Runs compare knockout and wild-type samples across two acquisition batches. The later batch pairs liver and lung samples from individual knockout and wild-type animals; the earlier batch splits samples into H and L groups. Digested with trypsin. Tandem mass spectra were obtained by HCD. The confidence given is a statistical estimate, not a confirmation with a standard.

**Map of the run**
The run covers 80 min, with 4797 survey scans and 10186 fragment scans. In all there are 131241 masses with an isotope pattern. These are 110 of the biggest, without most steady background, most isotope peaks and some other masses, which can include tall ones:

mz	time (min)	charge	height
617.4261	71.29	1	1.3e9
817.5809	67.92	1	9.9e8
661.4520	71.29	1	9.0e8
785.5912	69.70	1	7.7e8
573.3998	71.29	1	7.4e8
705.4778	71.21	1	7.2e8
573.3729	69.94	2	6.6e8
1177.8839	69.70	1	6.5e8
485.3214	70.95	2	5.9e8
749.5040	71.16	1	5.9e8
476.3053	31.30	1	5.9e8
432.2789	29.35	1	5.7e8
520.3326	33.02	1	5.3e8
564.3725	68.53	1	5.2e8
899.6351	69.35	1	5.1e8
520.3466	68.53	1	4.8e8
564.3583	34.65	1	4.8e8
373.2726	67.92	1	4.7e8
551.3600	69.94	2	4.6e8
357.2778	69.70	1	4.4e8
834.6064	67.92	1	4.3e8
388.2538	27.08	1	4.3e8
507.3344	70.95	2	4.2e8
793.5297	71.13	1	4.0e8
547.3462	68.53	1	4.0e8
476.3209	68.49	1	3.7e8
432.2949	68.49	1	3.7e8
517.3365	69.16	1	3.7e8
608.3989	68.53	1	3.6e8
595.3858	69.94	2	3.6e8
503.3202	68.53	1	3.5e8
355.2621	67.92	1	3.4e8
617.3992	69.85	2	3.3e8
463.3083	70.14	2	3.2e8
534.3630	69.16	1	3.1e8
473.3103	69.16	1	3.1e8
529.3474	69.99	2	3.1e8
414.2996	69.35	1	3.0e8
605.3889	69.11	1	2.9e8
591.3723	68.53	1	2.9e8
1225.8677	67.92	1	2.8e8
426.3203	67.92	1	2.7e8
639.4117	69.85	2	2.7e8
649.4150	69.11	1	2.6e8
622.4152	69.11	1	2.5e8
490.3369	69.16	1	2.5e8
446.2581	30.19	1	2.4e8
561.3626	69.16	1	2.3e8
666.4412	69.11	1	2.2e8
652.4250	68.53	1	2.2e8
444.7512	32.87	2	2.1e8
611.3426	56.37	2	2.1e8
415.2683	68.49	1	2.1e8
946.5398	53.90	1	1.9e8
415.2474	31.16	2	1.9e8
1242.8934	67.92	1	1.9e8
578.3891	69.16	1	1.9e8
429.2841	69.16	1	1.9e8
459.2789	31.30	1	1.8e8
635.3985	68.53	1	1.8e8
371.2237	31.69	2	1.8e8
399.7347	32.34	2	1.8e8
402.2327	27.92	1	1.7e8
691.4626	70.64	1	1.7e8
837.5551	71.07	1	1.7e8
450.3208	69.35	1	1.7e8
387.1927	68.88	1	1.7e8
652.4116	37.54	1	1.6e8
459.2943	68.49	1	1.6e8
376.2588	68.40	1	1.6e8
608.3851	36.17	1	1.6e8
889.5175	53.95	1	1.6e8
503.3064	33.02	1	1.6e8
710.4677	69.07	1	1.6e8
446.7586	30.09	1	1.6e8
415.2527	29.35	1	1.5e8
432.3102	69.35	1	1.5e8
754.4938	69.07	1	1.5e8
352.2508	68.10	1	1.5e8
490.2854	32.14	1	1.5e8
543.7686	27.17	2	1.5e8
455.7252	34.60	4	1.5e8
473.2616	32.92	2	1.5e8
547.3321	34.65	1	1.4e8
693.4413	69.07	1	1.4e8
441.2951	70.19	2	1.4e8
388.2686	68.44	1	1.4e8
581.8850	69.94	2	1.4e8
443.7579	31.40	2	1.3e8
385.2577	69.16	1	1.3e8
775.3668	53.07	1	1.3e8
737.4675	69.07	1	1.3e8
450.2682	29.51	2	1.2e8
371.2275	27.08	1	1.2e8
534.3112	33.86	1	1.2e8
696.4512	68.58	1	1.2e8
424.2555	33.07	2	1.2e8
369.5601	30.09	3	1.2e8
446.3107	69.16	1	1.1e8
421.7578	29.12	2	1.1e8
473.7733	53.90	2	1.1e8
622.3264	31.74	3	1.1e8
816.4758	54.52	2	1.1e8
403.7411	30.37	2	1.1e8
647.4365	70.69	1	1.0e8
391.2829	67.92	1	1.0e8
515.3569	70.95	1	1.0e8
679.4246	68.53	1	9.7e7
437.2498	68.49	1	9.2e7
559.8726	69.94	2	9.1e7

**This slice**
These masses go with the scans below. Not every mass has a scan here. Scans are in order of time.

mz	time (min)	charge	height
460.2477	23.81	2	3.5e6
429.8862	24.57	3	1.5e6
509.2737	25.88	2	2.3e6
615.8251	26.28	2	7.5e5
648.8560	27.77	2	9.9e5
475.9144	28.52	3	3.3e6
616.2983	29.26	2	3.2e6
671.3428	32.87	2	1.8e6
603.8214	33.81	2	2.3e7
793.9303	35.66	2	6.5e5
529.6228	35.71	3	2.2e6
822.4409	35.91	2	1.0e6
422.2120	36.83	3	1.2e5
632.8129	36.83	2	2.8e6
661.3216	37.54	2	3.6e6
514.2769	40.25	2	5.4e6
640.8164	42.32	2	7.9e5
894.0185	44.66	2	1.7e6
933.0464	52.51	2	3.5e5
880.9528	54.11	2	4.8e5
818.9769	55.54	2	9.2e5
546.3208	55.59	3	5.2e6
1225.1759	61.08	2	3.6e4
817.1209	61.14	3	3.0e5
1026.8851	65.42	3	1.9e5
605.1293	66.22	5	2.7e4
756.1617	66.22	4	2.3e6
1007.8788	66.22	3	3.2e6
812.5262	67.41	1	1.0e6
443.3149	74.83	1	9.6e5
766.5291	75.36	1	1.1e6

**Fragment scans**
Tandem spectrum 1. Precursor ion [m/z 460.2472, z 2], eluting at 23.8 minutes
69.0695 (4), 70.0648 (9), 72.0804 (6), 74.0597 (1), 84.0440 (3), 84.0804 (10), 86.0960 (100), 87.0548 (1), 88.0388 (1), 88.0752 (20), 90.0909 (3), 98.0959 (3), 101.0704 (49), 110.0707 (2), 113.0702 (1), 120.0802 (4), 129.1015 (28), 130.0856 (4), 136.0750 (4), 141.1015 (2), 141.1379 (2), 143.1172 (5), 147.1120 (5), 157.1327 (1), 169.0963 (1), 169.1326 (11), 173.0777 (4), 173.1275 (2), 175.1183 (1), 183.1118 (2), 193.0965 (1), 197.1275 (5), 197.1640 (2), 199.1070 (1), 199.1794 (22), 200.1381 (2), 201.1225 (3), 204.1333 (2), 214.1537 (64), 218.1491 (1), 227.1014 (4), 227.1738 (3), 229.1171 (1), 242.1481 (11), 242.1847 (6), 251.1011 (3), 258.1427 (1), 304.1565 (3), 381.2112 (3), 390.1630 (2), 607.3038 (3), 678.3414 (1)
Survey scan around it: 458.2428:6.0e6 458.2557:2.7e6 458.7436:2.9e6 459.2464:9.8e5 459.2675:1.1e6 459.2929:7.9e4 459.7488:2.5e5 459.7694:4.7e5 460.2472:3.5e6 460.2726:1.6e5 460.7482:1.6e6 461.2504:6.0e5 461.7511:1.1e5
Candidates:
1. [+57.0215]-ALAPEYAK (0.70)
Peak annotations: 70.06 immonium P, 84.04 immonium E-18, 84.08 immonium K-17, 86.10 immonium L/I, 101.07 a(1), 129.10 y(1)-18, 130.09 y(1)-17, 136.08 immonium Y, 141.10 int. AP-28, 147.11 y(1), 169.10 int. AP, 199.11 int. PE-28, 200.14 y(2)-18, 201.12 y(2)-17, 214.15 a(2), 218.15 y(2), 227.10 int. PE, 242.15 b(2), 304.16 y(5)(2+), 381.21 y(3), 390.16 int. PEY, 607.30 y(5), 678.34 y(6)

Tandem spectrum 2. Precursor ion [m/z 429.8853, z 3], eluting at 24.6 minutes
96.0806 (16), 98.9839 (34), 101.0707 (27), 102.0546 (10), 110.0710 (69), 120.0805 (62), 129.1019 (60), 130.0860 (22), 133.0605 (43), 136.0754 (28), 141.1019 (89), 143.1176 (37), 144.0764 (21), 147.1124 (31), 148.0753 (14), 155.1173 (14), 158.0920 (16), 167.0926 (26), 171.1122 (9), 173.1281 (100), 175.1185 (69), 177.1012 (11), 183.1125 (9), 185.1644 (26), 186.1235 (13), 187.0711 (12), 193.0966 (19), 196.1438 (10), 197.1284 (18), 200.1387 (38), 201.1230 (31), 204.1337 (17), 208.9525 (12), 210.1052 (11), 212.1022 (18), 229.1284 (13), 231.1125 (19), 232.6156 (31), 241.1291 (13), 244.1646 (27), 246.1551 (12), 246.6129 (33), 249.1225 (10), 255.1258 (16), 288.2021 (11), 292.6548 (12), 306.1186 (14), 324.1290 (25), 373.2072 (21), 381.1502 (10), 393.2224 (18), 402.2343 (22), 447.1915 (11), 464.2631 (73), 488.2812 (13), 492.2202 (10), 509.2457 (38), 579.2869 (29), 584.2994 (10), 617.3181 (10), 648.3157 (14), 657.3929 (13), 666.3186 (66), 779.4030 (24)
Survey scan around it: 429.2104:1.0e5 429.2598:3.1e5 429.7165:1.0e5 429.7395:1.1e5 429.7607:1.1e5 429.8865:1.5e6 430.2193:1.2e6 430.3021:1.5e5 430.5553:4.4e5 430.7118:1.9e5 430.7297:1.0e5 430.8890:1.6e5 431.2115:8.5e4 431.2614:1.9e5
Candidates:
1. KGEH[+57.0215]LSDAFAR (0.35)
2. [+57.0215]-KGEHLSDAFAR (0.30)
These differ only in where the modification sits.
Peak annotations (best match): 102.05 immonium E, 110.07 immonium H, 120.08 immonium F, 158.09 y(1)-17, 175.12 y(1), 186.12 b(2), 229.13 y(2)-17, 246.16 y(2), 246.61 b(4)-17(2+), 255.13 b(4)(2+), 381.15 int. GEH[+57.0215], 393.22 y(3), 464.26 y(4), 492.22 b(4)-17, 509.25 b(4), 579.29 y(5), 666.32 y(6), 779.40 y(7)

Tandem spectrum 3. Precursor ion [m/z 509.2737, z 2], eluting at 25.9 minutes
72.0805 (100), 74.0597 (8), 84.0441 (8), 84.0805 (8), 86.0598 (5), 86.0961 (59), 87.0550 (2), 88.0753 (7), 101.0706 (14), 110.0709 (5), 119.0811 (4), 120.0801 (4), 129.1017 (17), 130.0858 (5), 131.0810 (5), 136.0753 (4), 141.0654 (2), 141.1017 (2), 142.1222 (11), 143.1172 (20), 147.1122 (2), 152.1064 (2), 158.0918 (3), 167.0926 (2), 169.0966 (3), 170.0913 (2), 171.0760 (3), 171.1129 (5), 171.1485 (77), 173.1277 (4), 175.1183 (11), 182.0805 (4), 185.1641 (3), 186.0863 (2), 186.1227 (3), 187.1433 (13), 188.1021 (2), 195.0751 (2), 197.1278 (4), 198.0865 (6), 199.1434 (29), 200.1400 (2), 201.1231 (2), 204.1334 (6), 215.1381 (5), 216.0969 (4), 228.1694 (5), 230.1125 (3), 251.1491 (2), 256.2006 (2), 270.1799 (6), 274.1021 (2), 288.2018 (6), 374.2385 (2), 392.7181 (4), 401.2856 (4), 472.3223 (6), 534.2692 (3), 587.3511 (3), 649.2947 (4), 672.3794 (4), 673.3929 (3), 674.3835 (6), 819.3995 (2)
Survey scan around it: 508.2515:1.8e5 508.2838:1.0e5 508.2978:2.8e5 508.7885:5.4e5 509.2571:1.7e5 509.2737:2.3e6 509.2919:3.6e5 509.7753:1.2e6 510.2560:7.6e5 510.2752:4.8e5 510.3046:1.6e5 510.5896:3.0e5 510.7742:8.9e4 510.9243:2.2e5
Candidates: no peptide assigned

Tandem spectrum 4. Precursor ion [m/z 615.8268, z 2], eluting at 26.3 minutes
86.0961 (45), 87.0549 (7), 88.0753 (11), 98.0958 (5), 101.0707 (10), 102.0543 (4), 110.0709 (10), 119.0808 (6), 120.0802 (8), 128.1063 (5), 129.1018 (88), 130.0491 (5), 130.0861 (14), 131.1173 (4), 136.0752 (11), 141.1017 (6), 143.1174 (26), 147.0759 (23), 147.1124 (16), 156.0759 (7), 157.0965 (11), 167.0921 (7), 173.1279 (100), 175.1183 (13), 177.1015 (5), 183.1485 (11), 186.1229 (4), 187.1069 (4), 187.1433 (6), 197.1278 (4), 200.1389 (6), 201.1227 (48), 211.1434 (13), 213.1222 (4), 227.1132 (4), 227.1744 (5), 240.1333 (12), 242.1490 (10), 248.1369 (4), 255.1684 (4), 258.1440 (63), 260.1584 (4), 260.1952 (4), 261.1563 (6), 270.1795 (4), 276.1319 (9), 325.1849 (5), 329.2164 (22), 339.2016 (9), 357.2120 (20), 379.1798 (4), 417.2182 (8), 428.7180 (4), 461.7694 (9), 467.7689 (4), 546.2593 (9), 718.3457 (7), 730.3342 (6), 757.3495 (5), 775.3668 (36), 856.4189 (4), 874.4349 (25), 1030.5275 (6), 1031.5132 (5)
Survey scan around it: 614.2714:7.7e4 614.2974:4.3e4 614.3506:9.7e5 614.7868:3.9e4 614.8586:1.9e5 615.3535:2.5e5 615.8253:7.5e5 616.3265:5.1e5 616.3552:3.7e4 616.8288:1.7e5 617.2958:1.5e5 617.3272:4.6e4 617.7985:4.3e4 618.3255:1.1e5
Candidates:
1. SIGVVGTAEQNR (0.99)
Peak annotations: 86.10 immonium L/I, 87.05 immonium N, 101.07 immonium Q, 102.05 immonium E, 129.10 int. GV-28, 157.10 int. GV, 173.13 a(2), 175.12 y(1), 201.12 b(2), 240.13 b(3)-18, 258.14 b(3), 270.18 int. IGV, 329.22 a(4), 339.20 b(4)-18, 357.21 b(4), 379.18 y(7)-18(2+), 417.22 y(3), 428.72 y(8)-18(2+), 546.26 y(4), 718.35 y(6), 757.35 y(7)-18, 775.37 y(7), 856.42 y(8)-18, 874.43 y(8), 1030.53 y(10)

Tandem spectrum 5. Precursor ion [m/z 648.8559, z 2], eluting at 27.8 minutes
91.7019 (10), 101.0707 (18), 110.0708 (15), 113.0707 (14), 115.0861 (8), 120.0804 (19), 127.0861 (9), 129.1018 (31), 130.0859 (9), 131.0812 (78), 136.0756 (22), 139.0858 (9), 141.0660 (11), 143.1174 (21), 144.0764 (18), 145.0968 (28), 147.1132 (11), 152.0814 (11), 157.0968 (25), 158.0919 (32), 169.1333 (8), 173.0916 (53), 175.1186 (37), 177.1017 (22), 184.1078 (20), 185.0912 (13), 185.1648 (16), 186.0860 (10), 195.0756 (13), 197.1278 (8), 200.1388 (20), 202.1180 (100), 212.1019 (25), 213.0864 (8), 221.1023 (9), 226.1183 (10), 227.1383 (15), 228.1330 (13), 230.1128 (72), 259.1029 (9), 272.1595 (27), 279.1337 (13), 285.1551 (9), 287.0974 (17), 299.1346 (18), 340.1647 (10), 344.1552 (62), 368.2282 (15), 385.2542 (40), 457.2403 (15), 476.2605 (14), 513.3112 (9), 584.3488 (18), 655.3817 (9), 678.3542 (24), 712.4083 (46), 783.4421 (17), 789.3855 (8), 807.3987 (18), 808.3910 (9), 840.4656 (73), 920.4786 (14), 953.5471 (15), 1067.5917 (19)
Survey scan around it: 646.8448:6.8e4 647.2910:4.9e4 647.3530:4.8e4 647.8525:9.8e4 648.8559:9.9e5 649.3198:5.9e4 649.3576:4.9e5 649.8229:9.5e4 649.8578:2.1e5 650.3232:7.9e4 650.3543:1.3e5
Candidates:
1. [+57.0215]-TANLGAGAAQPLR (0.75)
Peak annotations: 101.07 immonium Q, 131.08 a(1), 158.09 y(1)-17, 175.12 y(1), 186.09 int. AN, 200.14 int. NL-28, 202.12 a(2), 212.10 b(2)-18, 226.12 int. QP, 228.13 int. NL, 230.11 b(2), 285.16 int. NLG, 344.16 b(3), 368.23 y(3)-17, 385.25 y(3), 457.24 b(4), 513.31 y(4), 584.35 y(5), 655.38 y(6), 712.41 y(7), 783.44 y(8), 840.47 y(9), 953.55 y(10), 1067.59 y(11)

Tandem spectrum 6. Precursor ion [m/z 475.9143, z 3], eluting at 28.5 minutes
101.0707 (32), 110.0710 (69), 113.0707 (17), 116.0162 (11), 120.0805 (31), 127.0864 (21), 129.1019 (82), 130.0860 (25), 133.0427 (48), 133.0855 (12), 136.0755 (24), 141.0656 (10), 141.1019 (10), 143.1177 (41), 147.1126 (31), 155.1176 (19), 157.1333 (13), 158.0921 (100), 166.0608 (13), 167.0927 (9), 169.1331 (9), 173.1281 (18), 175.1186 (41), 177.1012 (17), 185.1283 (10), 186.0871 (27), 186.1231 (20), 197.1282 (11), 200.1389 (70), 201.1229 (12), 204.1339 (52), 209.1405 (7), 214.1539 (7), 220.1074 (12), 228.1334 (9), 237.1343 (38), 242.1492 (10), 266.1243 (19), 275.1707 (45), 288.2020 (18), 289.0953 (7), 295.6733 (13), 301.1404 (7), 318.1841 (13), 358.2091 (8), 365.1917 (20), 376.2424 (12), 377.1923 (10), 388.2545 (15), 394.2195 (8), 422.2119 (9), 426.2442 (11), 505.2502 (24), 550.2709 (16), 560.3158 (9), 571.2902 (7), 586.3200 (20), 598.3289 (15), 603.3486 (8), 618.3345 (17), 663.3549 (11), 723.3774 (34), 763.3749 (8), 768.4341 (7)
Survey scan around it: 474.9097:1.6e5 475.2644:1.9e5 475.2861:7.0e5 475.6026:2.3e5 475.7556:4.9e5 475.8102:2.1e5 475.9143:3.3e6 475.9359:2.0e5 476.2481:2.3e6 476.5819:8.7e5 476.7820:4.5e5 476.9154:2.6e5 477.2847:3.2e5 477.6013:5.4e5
Candidates:
1. [+57.0215]-GAVHQLC[+57.0215]QSLAGK (0.70)
Peak annotations: 101.07 immonium Q, 110.07 immonium H, 129.10 y(1)-18, 130.09 y(1)-17, 133.04 immonium C(cam), 147.11 y(1), 158.09 a(2), 186.09 b(2), 186.12 y(2)-18, 204.13 y(2), 242.15 int. LAG, 275.17 y(3), 365.19 int. VHQ, 388.25 y(4), 394.22 a(4), 422.21 b(4), 550.27 b(5), 571.29 y(10)(2+), 586.32 y(6)-17, 603.35 y(6), 663.35 b(6), 763.37 y(7)

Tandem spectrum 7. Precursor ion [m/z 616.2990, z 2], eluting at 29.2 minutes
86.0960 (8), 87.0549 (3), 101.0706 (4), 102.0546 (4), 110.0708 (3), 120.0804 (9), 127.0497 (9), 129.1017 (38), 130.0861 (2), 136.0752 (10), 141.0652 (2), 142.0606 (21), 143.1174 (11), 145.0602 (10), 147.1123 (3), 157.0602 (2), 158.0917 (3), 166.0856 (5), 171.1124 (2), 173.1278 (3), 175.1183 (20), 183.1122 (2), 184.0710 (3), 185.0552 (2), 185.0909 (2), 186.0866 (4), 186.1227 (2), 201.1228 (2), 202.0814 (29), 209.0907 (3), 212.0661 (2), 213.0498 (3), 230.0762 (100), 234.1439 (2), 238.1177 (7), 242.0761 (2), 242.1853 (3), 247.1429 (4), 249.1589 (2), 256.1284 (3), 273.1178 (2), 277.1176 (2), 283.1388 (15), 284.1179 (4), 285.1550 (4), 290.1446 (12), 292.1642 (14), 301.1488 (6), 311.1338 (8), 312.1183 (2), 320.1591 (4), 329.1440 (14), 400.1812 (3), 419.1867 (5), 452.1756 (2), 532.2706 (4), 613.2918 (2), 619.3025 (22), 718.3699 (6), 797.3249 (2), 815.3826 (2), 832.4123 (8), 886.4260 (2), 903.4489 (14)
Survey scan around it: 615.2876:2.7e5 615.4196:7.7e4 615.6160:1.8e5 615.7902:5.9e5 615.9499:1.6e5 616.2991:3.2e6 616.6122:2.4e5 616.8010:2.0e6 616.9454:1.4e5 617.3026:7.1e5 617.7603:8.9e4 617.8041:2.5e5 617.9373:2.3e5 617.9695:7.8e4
Candidates:
1. [+57.0215]-DGVANVSIEDR (0.65)
Peak annotations: 86.10 immonium L/I, 87.05 immonium N, 102.05 immonium E, 143.12 int. VA-28, 145.06 a(1), 158.09 y(1)-17, 171.11 int. VA, 173.13 int. SI-28, 175.12 y(1), 183.11 int. SI-18, 186.09 int. AN, 201.12 int. SI, 202.08 a(2), 212.07 b(2)-18, 230.08 b(2), 273.12 y(2)-17, 285.16 int. VAN, 290.14 y(2), 301.15 a(3), 311.13 b(3)-18, 329.14 b(3), 400.18 b(4), 419.19 y(3), 532.27 y(4), 613.29 b(6), 619.30 y(5), 718.37 y(6), 815.38 y(7)-17, 832.41 y(7), 886.43 y(8)-17, 903.45 y(8)

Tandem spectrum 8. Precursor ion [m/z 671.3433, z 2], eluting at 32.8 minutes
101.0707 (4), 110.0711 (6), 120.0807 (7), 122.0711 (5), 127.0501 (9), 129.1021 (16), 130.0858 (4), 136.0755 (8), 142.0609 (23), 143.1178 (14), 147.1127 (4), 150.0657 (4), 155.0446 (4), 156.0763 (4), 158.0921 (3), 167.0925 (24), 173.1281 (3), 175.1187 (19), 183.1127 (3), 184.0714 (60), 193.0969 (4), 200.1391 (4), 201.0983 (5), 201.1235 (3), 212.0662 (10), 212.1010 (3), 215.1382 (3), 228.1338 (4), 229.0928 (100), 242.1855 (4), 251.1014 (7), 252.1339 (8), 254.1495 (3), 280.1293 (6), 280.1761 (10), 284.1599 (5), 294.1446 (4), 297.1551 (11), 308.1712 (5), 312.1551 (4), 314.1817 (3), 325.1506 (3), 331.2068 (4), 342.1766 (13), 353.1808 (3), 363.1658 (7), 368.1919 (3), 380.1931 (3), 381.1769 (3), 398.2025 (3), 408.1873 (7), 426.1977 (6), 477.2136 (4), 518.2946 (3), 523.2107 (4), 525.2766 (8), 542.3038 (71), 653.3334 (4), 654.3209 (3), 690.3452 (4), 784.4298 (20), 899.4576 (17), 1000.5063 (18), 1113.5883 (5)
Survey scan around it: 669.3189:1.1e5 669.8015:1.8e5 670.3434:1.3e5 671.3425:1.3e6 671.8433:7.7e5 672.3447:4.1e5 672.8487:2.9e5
Candidates:
1. [+57.0215]-GNLTDLEPNGVR (0.65)
Peak annotations: 158.09 y(1)-17, 175.12 y(1), 200.14 int. NL-28, 201.10 a(2), 212.07 b(2)-17, 212.10 int. PN, 215.14 int. LT, 228.13 int. NL, 229.09 b(2), 314.18 a(3), 325.15 b(3)-17, 331.21 y(3), 342.18 b(3), 368.19 int. PNGV, 426.20 b(4)-17, 525.28 y(5)-17, 542.30 y(5), 784.43 y(7), 899.46 y(8), 1000.51 y(9), 1113.59 y(10)

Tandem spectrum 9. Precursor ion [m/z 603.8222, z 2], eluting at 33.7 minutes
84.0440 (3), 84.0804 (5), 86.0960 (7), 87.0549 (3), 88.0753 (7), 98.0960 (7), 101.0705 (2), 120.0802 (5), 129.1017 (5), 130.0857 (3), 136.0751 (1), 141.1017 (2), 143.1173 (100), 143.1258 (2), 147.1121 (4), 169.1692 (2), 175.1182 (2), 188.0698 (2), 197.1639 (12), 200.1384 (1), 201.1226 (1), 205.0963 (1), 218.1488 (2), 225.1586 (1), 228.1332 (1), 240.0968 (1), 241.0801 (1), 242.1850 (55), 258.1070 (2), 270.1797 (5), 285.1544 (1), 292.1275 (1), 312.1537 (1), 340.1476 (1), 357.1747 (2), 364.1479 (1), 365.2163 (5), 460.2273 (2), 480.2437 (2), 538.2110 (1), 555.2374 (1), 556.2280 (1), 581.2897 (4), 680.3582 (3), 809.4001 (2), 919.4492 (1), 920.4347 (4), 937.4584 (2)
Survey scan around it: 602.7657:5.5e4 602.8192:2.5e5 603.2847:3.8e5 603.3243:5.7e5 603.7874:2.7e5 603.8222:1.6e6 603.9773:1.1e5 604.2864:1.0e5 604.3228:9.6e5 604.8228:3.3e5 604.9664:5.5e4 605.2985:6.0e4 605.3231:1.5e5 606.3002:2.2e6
Candidates:
1. [+57.0215]-LVQEVTDFAK (0.75)
Peak annotations: 84.04 immonium E-18, 84.08 immonium K-17, 86.10 immonium L/I, 101.07 immonium Q, 120.08 immonium F, 129.10 y(1)-18, 130.09 y(1)-17, 143.12 a(1), 147.11 y(1), 200.14 y(2)-18, 201.12 y(2)-17, 218.15 y(2), 228.13 int. VQ, 240.10 int. QE-18, 242.19 a(2), 258.11 int. QE, 270.18 b(2), 357.17 int. VQE, 364.15 int. TDF, 365.22 y(3), 460.23 y(8)-18(2+), 480.24 y(4), 581.29 y(5), 680.36 y(6), 809.40 y(7), 919.45 y(8)-18, 920.43 y(8)-17, 937.46 y(8)

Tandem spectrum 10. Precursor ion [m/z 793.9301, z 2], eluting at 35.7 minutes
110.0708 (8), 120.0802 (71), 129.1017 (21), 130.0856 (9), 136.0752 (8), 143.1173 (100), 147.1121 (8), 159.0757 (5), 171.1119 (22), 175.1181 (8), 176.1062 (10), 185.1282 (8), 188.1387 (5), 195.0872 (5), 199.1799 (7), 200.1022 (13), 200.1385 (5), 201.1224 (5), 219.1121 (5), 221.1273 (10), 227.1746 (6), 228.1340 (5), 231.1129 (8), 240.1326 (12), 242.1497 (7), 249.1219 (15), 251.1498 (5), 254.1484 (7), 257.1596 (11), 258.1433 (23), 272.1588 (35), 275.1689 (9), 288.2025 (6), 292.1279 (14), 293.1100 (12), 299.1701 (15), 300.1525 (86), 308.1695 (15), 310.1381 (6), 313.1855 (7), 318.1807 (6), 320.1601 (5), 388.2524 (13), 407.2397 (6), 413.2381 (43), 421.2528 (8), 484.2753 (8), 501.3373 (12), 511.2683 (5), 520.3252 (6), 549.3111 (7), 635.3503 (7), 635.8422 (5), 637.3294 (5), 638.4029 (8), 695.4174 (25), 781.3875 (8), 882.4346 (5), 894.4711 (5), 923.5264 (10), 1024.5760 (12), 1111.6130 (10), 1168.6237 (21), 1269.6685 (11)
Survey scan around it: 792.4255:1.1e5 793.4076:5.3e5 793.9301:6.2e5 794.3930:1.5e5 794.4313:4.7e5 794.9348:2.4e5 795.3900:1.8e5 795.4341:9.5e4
Candidates:
1. VAFTGSTEVGHLIQK (0.99)
Peak annotations: 110.07 immonium H, 120.08 immonium F, 129.10 y(1)-18, 130.09 y(1)-17, 143.12 a(2), 147.11 y(1), 159.08 int. TG, 171.11 b(2), 195.09 int. GH, 199.18 int. LI-28, 219.11 int. AF, 221.13 int. FT-28, 227.17 int. LI, 231.11 int. FT-18, 242.15 int. IQ, 249.12 int. FT, 251.15 int. HL, 257.16 y(2)-18, 258.14 y(2)-17, 275.17 y(2), 308.17 int. GHL, 318.18 b(3), 320.16 int. AFT, 388.25 y(3), 407.24 int. VGHL, 421.25 int. GHLI, 501.34 y(4), 635.35 y(12)(2+), 638.40 y(5), 695.42 y(6), 923.53 y(8), 1024.58 y(9), 1111.61 y(10), 1168.62 y(11), 1269.67 y(12)

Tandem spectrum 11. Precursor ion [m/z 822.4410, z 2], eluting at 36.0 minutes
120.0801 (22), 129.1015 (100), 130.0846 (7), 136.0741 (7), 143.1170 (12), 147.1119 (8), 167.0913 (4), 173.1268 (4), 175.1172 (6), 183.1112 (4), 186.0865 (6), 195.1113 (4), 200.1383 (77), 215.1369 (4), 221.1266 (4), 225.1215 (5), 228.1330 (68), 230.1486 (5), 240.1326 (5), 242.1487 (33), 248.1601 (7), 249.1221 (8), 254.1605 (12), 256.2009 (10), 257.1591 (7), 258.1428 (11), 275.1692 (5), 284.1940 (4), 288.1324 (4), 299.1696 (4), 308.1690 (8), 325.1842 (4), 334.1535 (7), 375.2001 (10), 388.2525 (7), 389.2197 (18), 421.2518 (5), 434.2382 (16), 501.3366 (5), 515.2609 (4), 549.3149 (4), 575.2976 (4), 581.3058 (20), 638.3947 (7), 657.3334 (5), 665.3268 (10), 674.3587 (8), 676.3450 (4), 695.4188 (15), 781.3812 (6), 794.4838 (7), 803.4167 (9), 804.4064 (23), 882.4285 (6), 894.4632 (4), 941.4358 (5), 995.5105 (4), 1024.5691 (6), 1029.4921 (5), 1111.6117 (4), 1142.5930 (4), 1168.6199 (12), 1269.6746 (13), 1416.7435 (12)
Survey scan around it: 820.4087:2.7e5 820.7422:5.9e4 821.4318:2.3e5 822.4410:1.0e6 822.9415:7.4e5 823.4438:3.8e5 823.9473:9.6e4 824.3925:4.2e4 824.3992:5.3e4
Compared with scan 10, the neutral mass is about 57.02 Da heavier. Recurring here: that scan's y(3), y(4), y(5), y(6), y(9), y(10), y(11) and y(12). Moved by the same mass: that scan's b(2) to 228.13, b(3) to 375.20.
Candidates:
1. [+57.0215]-VAFTGSTEVGHLIQK (0.70)
Peak annotations: 120.08 immonium F, 129.10 a(1), 130.08 y(1)-17, 147.11 y(1), 200.14 a(2), 221.13 int. FT-28, 228.13 b(2), 242.15 int. IQ, 249.12 int. FT, 257.16 y(2)-18, 258.14 y(2)-17, 275.17 y(2), 308.17 int. GHL, 375.20 b(3), 388.25 y(3), 421.25 int. GHLI, 501.34 y(4), 515.26 b(5)-18, 638.39 y(5), 676.35 b(13)-18(2+), 695.42 y(6), 794.48 y(7), 1024.57 y(9), 1111.61 y(10), 1168.62 y(11), 1269.67 y(12), 1416.74 y(13)

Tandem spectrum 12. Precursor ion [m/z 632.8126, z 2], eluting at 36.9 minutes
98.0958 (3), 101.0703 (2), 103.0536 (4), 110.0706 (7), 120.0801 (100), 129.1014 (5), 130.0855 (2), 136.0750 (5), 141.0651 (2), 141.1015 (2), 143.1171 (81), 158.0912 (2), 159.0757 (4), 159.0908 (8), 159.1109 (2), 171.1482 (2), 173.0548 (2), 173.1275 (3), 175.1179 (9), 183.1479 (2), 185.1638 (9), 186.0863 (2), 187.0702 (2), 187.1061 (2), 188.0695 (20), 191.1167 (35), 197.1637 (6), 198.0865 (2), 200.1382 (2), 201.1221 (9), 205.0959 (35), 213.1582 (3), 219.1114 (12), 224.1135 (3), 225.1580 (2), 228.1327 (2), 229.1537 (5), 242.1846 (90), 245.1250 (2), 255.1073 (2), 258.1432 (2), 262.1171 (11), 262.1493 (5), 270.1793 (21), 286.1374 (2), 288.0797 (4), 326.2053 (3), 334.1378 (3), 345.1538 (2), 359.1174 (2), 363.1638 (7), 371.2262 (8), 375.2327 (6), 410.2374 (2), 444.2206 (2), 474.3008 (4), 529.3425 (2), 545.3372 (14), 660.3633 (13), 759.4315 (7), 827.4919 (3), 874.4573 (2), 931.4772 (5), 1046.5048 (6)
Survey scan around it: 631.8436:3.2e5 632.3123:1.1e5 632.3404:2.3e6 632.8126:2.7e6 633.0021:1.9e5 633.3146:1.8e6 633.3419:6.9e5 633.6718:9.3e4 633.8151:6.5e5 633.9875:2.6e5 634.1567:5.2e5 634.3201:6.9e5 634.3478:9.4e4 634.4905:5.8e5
Candidates:
1. FADGDVDAVLSR (0.99)
Peak annotations: 120.08 immonium F, 158.09 y(1)-17, 175.12 y(1), 191.12 a(2), 219.11 b(2), 245.13 y(2)-17, 262.15 y(2), 286.14 int. VDA, 288.08 int. DGD, 334.14 b(3), 359.12 int. ADGD, 371.23 int. AVLS, 375.23 y(3), 474.30 y(4), 545.34 y(5), 660.36 y(6), 759.43 y(7), 874.46 y(8), 931.48 y(9), 1046.50 y(10)

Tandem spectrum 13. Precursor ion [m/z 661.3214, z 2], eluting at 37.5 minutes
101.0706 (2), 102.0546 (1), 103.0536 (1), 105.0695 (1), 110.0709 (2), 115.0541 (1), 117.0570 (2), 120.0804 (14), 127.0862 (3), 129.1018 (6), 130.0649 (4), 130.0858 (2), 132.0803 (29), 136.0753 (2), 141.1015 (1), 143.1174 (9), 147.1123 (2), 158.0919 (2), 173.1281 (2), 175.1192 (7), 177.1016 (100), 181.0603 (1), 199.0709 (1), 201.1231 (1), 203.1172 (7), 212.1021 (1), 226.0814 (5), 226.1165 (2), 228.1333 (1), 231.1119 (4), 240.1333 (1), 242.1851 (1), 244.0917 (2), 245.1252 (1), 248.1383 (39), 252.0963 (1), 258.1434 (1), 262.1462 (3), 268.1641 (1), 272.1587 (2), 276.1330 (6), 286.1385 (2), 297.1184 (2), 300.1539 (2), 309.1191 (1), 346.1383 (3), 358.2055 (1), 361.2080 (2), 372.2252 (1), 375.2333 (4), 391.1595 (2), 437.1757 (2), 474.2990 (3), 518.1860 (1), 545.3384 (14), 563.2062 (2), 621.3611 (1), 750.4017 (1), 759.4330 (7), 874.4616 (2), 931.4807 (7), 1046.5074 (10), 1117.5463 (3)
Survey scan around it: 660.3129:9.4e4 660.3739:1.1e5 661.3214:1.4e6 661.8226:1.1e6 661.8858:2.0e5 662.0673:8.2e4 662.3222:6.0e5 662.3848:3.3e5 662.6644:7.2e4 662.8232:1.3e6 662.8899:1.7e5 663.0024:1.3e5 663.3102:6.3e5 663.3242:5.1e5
Against scan 12, the neutral mass is about 57.02 Da heavier. The peaks in common include scan 12's y(1), y(3), y(4), y(5), y(7), y(8), y(9) and y(10). Moved by the same mass: that scan's b(2) to 276.13, b(3) to 391.16.
Candidates:
1. [+57.0215]-FADGDVDAVLSR (0.90)
Peak annotations: 120.08 immonium F, 158.09 y(1)-17, 173.13 int. LS-28, 175.12 y(1), 177.10 a(1), 201.12 int. LS, 244.09 int. ADG, 245.13 y(2)-17, 248.14 a(2), 276.13 b(2), 286.14 int. VDA, 358.21 y(3)-17, 375.23 y(3), 391.16 b(3), 474.30 y(4), 545.34 y(5), 563.21 b(5), 759.43 y(7), 874.46 y(8), 931.48 y(9), 1046.51 y(10), 1117.55 y(11)

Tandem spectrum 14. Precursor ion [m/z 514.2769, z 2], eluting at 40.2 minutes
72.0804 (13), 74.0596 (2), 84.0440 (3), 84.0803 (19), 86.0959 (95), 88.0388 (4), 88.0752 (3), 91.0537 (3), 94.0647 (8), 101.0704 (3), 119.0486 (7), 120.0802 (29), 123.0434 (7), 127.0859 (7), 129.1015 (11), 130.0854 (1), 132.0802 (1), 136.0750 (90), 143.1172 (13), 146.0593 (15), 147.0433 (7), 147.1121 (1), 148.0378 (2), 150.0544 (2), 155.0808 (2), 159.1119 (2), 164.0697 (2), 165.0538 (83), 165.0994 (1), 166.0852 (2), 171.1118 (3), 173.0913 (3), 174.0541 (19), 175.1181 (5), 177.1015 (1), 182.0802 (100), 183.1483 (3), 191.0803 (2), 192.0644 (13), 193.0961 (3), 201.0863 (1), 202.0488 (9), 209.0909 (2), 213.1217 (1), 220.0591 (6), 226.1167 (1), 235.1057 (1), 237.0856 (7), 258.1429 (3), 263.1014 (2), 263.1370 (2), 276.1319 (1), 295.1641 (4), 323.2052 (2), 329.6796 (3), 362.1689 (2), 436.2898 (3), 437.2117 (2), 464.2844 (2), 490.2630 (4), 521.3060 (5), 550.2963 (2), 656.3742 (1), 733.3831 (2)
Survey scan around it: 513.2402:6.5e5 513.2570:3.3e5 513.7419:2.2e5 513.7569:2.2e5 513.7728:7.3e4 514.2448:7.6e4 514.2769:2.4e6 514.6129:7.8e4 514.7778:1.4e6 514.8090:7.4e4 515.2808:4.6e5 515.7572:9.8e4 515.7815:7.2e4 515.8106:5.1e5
Candidates: not identified

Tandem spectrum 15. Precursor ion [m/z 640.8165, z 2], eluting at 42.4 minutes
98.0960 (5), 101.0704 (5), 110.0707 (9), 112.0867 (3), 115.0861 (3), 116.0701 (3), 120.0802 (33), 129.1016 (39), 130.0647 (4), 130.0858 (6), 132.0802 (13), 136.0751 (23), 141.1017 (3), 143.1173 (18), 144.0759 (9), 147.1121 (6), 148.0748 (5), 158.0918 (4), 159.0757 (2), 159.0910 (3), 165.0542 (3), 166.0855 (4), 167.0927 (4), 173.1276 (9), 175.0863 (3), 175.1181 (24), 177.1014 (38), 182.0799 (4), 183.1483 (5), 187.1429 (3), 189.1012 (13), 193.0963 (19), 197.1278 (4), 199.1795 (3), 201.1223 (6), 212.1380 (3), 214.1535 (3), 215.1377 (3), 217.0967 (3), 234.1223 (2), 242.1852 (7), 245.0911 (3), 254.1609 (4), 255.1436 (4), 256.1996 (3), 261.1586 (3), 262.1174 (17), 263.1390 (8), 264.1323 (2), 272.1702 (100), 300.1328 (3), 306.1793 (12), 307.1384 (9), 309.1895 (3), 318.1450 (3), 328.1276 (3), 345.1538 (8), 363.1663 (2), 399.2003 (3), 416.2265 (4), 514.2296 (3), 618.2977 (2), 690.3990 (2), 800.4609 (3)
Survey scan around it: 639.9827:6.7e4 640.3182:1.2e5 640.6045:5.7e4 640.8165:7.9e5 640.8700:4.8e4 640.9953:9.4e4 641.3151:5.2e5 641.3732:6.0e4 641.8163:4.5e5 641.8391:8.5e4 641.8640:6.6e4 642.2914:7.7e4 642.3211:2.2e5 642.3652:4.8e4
Candidates: unidentified

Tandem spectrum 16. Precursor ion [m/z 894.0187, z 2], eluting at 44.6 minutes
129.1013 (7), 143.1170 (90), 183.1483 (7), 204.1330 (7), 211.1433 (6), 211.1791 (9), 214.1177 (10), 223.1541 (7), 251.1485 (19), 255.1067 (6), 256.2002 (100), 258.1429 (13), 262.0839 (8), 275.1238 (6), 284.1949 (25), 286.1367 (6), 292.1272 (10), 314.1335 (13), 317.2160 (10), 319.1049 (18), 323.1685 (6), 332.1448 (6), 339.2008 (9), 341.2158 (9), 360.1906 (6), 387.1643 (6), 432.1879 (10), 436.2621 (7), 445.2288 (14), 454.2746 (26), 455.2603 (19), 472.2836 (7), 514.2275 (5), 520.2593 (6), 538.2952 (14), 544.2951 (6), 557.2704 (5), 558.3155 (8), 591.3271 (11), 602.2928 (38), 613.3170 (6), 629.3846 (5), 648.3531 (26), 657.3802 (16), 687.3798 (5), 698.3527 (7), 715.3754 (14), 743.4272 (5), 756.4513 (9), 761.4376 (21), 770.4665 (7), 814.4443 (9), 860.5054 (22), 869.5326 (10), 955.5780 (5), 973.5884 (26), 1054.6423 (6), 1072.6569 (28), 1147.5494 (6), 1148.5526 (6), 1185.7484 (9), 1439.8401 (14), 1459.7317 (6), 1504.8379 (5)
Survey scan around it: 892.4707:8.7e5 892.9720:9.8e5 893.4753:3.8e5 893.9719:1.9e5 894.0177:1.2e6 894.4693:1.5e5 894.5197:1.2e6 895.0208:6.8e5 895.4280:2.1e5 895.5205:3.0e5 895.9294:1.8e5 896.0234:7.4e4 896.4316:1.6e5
Candidates:
1. [+57.0215]-LLGNM[+15.9949]IVIVLGHHLGK (0.75)
Peak annotations: 129.10 y(1)-18, 143.12 a(1), 204.13 y(2), 223.15 int. HL-28, 251.15 int. HL, 256.20 a(2), 262.08 int. NM[+15.9949], 275.12 int. HH, 284.19 b(2), 317.22 y(3), 319.10 int. GNM[+15.9949], 332.14 int. GHH, 341.22 b(3), 360.19 int. M[+15.9949]IV, 432.19 int. LGNM[+15.9949], 436.26 y(4)-18, 445.23 int. LGHH, 454.27 y(4), 455.26 b(4), 538.30 b(5)-64, 591.33 y(5), 602.29 b(5), 648.35 y(6), 687.38 a(6), 698.35 b(6)-17, 715.38 b(6), 761.44 y(7), 814.44 b(7), 860.51 y(8), 973.59 y(9), 1072.66 y(10), 1185.75 y(11), 1439.84 y(14)-64

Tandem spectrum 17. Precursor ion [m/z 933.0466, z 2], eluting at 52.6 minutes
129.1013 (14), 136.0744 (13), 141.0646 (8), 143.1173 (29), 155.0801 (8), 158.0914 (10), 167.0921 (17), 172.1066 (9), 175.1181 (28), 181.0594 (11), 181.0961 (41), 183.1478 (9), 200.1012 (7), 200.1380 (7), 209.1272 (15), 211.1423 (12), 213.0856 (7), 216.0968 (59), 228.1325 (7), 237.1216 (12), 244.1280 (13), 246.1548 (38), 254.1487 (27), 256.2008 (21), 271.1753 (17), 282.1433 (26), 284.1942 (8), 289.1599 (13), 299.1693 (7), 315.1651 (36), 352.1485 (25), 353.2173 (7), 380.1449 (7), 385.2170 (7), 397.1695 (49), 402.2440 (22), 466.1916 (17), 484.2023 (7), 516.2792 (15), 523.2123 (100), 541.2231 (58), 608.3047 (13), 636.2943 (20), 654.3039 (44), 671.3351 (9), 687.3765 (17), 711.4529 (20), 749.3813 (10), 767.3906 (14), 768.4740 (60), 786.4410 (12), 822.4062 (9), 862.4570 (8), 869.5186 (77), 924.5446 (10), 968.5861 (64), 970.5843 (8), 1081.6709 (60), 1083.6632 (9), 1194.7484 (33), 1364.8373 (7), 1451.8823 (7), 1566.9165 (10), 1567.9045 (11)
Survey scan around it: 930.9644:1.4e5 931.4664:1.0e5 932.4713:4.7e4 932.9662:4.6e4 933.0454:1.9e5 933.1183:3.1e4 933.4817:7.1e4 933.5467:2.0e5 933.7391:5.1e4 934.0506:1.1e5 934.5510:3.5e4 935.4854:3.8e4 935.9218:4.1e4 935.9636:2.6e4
Candidates: no peptide assigned

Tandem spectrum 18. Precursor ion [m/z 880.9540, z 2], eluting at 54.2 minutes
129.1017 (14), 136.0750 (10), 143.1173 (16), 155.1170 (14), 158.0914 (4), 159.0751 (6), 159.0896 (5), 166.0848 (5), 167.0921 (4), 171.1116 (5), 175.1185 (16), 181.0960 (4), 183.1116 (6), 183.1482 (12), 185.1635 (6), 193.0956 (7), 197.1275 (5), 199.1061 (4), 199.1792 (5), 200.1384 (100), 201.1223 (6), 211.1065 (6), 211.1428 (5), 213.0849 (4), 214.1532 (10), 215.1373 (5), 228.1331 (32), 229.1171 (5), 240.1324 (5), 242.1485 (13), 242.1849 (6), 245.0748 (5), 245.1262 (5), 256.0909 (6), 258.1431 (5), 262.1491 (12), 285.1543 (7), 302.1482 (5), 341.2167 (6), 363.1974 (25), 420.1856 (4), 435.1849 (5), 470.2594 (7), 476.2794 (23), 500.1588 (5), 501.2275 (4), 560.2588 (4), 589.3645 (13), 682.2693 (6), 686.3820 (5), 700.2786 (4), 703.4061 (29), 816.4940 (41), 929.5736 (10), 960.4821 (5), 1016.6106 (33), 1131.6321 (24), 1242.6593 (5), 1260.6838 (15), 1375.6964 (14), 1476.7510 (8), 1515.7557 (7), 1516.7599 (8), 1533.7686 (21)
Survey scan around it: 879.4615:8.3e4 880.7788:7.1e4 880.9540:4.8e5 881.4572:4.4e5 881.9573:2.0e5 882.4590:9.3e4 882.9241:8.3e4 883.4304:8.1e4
Candidates:
1. [+57.0215]-GLGTDEDSILNLLTSR (0.65)
Peak annotations: 143.12 int. LG-28, 158.09 y(1)-17, 159.08 int. GT, 171.11 int. LG, 175.12 y(1), 183.11 int. SI-18, 197.13 int. LT-18, 200.14 a(2), 201.12 int. SI, 215.14 int. LT, 228.13 b(2), 245.07 int. DE, 245.13 y(2)-17, 262.15 y(2), 285.15 b(3), 341.22 int. ILN, 363.20 y(3), 476.28 y(4), 501.23 b(5), 589.36 y(5), 686.38 y(6)-17, 703.41 y(6), 816.49 y(7), 929.57 y(8), 1016.61 y(9), 1131.63 y(10), 1242.66 y(11)-18, 1260.68 y(11), 1375.70 y(12), 1476.75 y(13), 1515.76 y(14)-18, 1516.76 y(14)-18 M+1, 1533.77 y(14)

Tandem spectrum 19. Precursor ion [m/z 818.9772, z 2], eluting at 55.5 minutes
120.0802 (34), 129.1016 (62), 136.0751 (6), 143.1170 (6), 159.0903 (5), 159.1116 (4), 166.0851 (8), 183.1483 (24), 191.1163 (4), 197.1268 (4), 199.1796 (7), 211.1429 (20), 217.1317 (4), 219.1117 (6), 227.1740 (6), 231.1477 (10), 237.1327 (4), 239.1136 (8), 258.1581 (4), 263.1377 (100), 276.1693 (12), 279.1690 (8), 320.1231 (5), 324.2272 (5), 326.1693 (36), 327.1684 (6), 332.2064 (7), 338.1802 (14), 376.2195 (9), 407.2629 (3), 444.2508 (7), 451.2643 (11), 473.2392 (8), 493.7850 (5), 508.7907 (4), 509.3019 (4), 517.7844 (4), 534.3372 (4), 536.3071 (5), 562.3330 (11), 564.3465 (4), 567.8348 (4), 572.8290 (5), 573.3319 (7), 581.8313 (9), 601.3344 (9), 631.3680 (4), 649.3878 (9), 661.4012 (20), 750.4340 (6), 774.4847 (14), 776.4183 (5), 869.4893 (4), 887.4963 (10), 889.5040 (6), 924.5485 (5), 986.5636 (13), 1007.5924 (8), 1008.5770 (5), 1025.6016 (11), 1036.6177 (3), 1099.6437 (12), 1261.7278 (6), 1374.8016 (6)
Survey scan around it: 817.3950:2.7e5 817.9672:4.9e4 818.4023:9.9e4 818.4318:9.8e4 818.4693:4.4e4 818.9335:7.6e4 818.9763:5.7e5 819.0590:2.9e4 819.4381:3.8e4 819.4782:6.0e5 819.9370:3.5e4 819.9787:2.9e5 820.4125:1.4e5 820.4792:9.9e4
Candidates:
1. KFPLDPLITHVLPF (0.99)
Peak annotations: 120.08 immonium F, 166.09 y(1), 258.16 b(2)-18, 263.14 y(2), 276.17 b(2), 324.23 int. PLI, 326.17 int. PLD, 338.18 int. THV, 376.22 y(3), 451.26 int. ITHV, 473.24 int. FPLD, 536.31 int. PLDPL, 562.33 int. PLITH, 572.83 b(10)-18(2+), 573.33 b(10)-18(2+) M+1, 581.83 b(10)(2+), 601.33 b(5), 631.37 b(11)(2+), 649.39 int. PLDPLI, 661.40 int. PLITHV, 924.55 b(8), 1007.59 b(9)-18, 1008.58 b(9)-17, 1025.60 b(9), 1036.62 y(9), 1261.73 b(11), 1374.80 b(12)

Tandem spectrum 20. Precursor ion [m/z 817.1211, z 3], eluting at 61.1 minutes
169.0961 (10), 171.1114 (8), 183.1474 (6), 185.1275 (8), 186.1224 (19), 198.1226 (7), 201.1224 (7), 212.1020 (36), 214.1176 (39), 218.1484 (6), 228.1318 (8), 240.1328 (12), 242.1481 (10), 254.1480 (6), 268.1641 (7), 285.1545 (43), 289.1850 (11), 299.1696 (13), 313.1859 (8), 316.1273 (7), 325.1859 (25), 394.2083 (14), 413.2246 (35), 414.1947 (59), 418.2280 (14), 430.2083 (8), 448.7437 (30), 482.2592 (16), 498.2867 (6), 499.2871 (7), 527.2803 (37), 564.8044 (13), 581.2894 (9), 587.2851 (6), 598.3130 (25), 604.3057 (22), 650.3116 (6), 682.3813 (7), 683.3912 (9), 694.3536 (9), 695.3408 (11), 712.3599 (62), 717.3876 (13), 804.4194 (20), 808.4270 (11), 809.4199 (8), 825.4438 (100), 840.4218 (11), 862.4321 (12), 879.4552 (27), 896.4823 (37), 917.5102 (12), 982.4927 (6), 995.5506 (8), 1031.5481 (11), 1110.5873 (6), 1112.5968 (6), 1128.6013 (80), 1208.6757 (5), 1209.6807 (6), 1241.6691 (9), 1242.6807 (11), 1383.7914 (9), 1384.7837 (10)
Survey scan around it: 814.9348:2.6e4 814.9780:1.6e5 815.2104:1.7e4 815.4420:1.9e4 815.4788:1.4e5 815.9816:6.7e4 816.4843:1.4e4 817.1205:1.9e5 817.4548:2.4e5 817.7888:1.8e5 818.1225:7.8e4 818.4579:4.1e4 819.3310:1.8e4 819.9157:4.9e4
Candidates:
1. [+57.0215]-LNEIANLAVNVIPNLSLWEAAK (0.90)
Peak annotations: 171.11 b(1), 185.13 int. IA, 186.12 int. VN-28, 201.12 y(2)-17, 212.10 int. PN, 214.12 int. VN, 218.15 y(2), 228.13 int. NL, 285.15 b(2), 289.19 y(3), 299.17 int. IAN, 313.19 int. VNV, 316.13 int. WE, 325.19 int. IPN, 394.21 y(7)-17(2+), 414.19 b(3), 418.23 y(4), 499.29 a(4), 527.28 b(4), 564.80 y(10)(2+), 581.29 b(5)-17, 587.29 y(5)-17, 598.31 b(5), 604.31 y(5), 694.35 b(6)-18, 695.34 b(6)-17, 712.36 b(6), 717.39 y(6), 804.42 y(7), 808.43 b(7)-17, 825.44 b(7), 879.46 b(8)-17, 896.48 b(8), 917.51 y(8), 995.55 b(9), 1031.55 y(9), 1110.59 y(10)-18, 1128.60 y(10), 1208.68 b(11), 1209.68 b(11) M+1, 1241.67 y(11), 1242.68 y(11) M+1

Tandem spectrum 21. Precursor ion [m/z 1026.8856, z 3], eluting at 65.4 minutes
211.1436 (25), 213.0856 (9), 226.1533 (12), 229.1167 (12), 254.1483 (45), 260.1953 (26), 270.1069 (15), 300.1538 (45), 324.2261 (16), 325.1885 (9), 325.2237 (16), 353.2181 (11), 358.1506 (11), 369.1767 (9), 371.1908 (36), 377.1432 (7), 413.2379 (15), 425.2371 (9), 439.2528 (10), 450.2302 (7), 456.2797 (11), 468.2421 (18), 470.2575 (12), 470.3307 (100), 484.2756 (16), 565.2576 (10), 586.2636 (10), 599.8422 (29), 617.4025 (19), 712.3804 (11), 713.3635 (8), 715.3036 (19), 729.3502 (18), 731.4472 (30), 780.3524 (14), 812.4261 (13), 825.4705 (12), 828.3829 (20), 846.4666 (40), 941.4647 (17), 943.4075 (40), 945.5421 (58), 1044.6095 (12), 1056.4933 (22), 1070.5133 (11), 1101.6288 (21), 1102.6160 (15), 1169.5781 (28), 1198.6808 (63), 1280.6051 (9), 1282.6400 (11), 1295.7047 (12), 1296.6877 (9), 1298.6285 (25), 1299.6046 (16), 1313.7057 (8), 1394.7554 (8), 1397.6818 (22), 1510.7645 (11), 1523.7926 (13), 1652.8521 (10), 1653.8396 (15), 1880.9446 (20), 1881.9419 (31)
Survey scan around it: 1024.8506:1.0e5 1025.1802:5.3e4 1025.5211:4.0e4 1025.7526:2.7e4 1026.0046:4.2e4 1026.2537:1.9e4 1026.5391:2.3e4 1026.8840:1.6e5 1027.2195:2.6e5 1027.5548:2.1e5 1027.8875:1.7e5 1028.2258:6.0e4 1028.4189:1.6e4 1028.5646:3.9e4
Candidates:
1. ADIALVELLYH[+57.0215]VEELDPGVVDNFPLLK (0.70)
Peak annotations: 211.14 int. PL, 213.09 int. DP, 229.12 int. DI, 254.15 int. PGV, 260.20 y(2), 270.11 int. DPG, 300.15 b(3), 324.23 int. PLL, 353.22 int. PGVV, 358.15 int. YH[+57.0215], 369.18 int. DPGV, 371.19 b(4), 377.14 int. DNF, 413.24 int. DIAL, 456.28 a(5), 468.24 int. PGVVD, 470.33 y(4), 484.28 b(5), 586.26 int. YH[+57.0215]VE, 599.84 y(11)(2+), 617.40 y(5), 712.38 b(7), 731.45 y(6), 825.47 b(8), 846.47 y(7), 945.54 y(8), 1044.61 y(9), 1101.63 b(10), 1198.68 y(11), 1295.70 b(11), 1296.69 y(12)-17, 1313.71 y(12), 1394.76 b(12), 1523.79 b(13), 1652.85 b(14), 1880.94 b(16), 1881.94 b(16) M+1

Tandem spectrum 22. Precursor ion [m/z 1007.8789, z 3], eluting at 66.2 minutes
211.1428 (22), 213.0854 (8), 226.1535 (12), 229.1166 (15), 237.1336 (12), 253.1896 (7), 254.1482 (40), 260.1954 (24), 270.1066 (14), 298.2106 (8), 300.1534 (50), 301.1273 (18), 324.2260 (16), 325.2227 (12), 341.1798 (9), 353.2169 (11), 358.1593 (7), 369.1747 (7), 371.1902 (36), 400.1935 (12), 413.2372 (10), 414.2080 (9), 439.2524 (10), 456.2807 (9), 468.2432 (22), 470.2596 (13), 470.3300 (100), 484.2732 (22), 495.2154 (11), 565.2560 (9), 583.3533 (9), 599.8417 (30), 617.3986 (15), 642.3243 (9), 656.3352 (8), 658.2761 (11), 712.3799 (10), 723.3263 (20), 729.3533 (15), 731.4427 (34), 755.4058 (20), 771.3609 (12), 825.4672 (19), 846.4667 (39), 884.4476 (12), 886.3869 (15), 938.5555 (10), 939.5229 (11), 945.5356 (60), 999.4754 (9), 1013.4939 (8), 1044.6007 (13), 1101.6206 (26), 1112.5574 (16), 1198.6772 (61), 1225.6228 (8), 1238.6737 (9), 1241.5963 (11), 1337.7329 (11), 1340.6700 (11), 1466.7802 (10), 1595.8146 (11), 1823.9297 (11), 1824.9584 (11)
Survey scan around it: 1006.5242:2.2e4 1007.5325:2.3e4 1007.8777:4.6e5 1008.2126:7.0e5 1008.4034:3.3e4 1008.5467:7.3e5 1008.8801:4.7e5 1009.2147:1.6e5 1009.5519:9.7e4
Candidates:
1. ADIALVELLYHVEELDPGVVDNFPLLK (0.99)
Peak annotations: 211.14 int. PL, 213.09 int. DP, 229.12 int. DI, 237.13 int. HV, 254.15 int. PGV, 260.20 y(2), 270.11 int. DPG, 298.21 int. IAL, 300.15 b(3), 301.13 int. YH, 324.23 int. PLL, 353.22 int. PGVV, 358.16 int. VEE, 369.17 int. DPGV, 371.19 b(4), 400.19 int. YHV, 413.24 int. DIAL, 414.21 int. LYH, 456.28 a(5), 468.24 int. PGVVD, 470.33 y(4), 484.27 b(5), 495.22 int. HVEE, 599.84 y(11)(2+), 617.40 y(5), 712.38 b(7), 731.44 y(6), 825.47 b(8), 846.47 y(7), 938.56 b(9), 945.54 y(8), 1044.60 y(9), 1101.62 b(10), 1198.68 y(11), 1238.67 b(11), 1337.73 b(12), 1466.78 b(13), 1595.81 b(14), 1823.93 b(16)

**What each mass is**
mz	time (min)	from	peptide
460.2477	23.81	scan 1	[+57.0215]-ALAPEYAK (uncertain)
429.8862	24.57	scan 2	KGEH[+57.0215]LSDAFAR (only a guess)
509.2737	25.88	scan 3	unlabelled
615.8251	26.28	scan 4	SIGVVGTAEQNR
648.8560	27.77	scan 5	[+57.0215]-TANLGAGAAQPLR (uncertain)
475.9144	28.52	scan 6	[+57.0215]-GAVHQLC[+57.0215]QSLAGK (uncertain)
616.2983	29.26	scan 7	[+57.0215]-DGVANVSIEDR (uncertain)
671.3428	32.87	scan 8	[+57.0215]-GNLTDLEPNGVR (uncertain)
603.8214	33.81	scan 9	[+57.0215]-LVQEVTDFAK (uncertain)
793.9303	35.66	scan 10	VAFTGSTEVGHLIQK
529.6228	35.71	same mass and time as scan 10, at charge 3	VAFTGSTEVGHLIQK
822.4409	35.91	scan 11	[+57.0215]-VAFTGSTEVGHLIQK (uncertain)
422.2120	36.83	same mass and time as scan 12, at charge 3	FADGDVDAVLSR
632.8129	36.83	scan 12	FADGDVDAVLSR
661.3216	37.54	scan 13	[+57.0215]-FADGDVDAVLSR
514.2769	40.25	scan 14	unlabelled
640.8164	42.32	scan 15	unlabelled
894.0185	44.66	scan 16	[+57.0215]-LLGNM[+15.9949]IVIVLGHHLGK (uncertain)
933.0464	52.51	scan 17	unlabelled
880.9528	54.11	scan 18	[+57.0215]-GLGTDEDSILNLLTSR (uncertain)
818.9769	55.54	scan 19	KFPLDPLITHVLPF
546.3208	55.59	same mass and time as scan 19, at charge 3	KFPLDPLITHVLPF
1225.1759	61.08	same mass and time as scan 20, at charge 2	[+57.0215]-LNEIANLAVNVIPNLSLWEAAK
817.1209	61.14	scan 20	[+57.0215]-LNEIANLAVNVIPNLSLWEAAK
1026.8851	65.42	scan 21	ADIALVELLYH[+57.0215]VEELDPGVVDNFPLLK (uncertain)
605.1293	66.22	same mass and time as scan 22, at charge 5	ADIALVELLYHVEELDPGVVDNFPLLK
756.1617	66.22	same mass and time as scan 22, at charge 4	ADIALVELLYHVEELDPGVVDNFPLLK
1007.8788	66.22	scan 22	ADIALVELLYHVEELDPGVVDNFPLLK
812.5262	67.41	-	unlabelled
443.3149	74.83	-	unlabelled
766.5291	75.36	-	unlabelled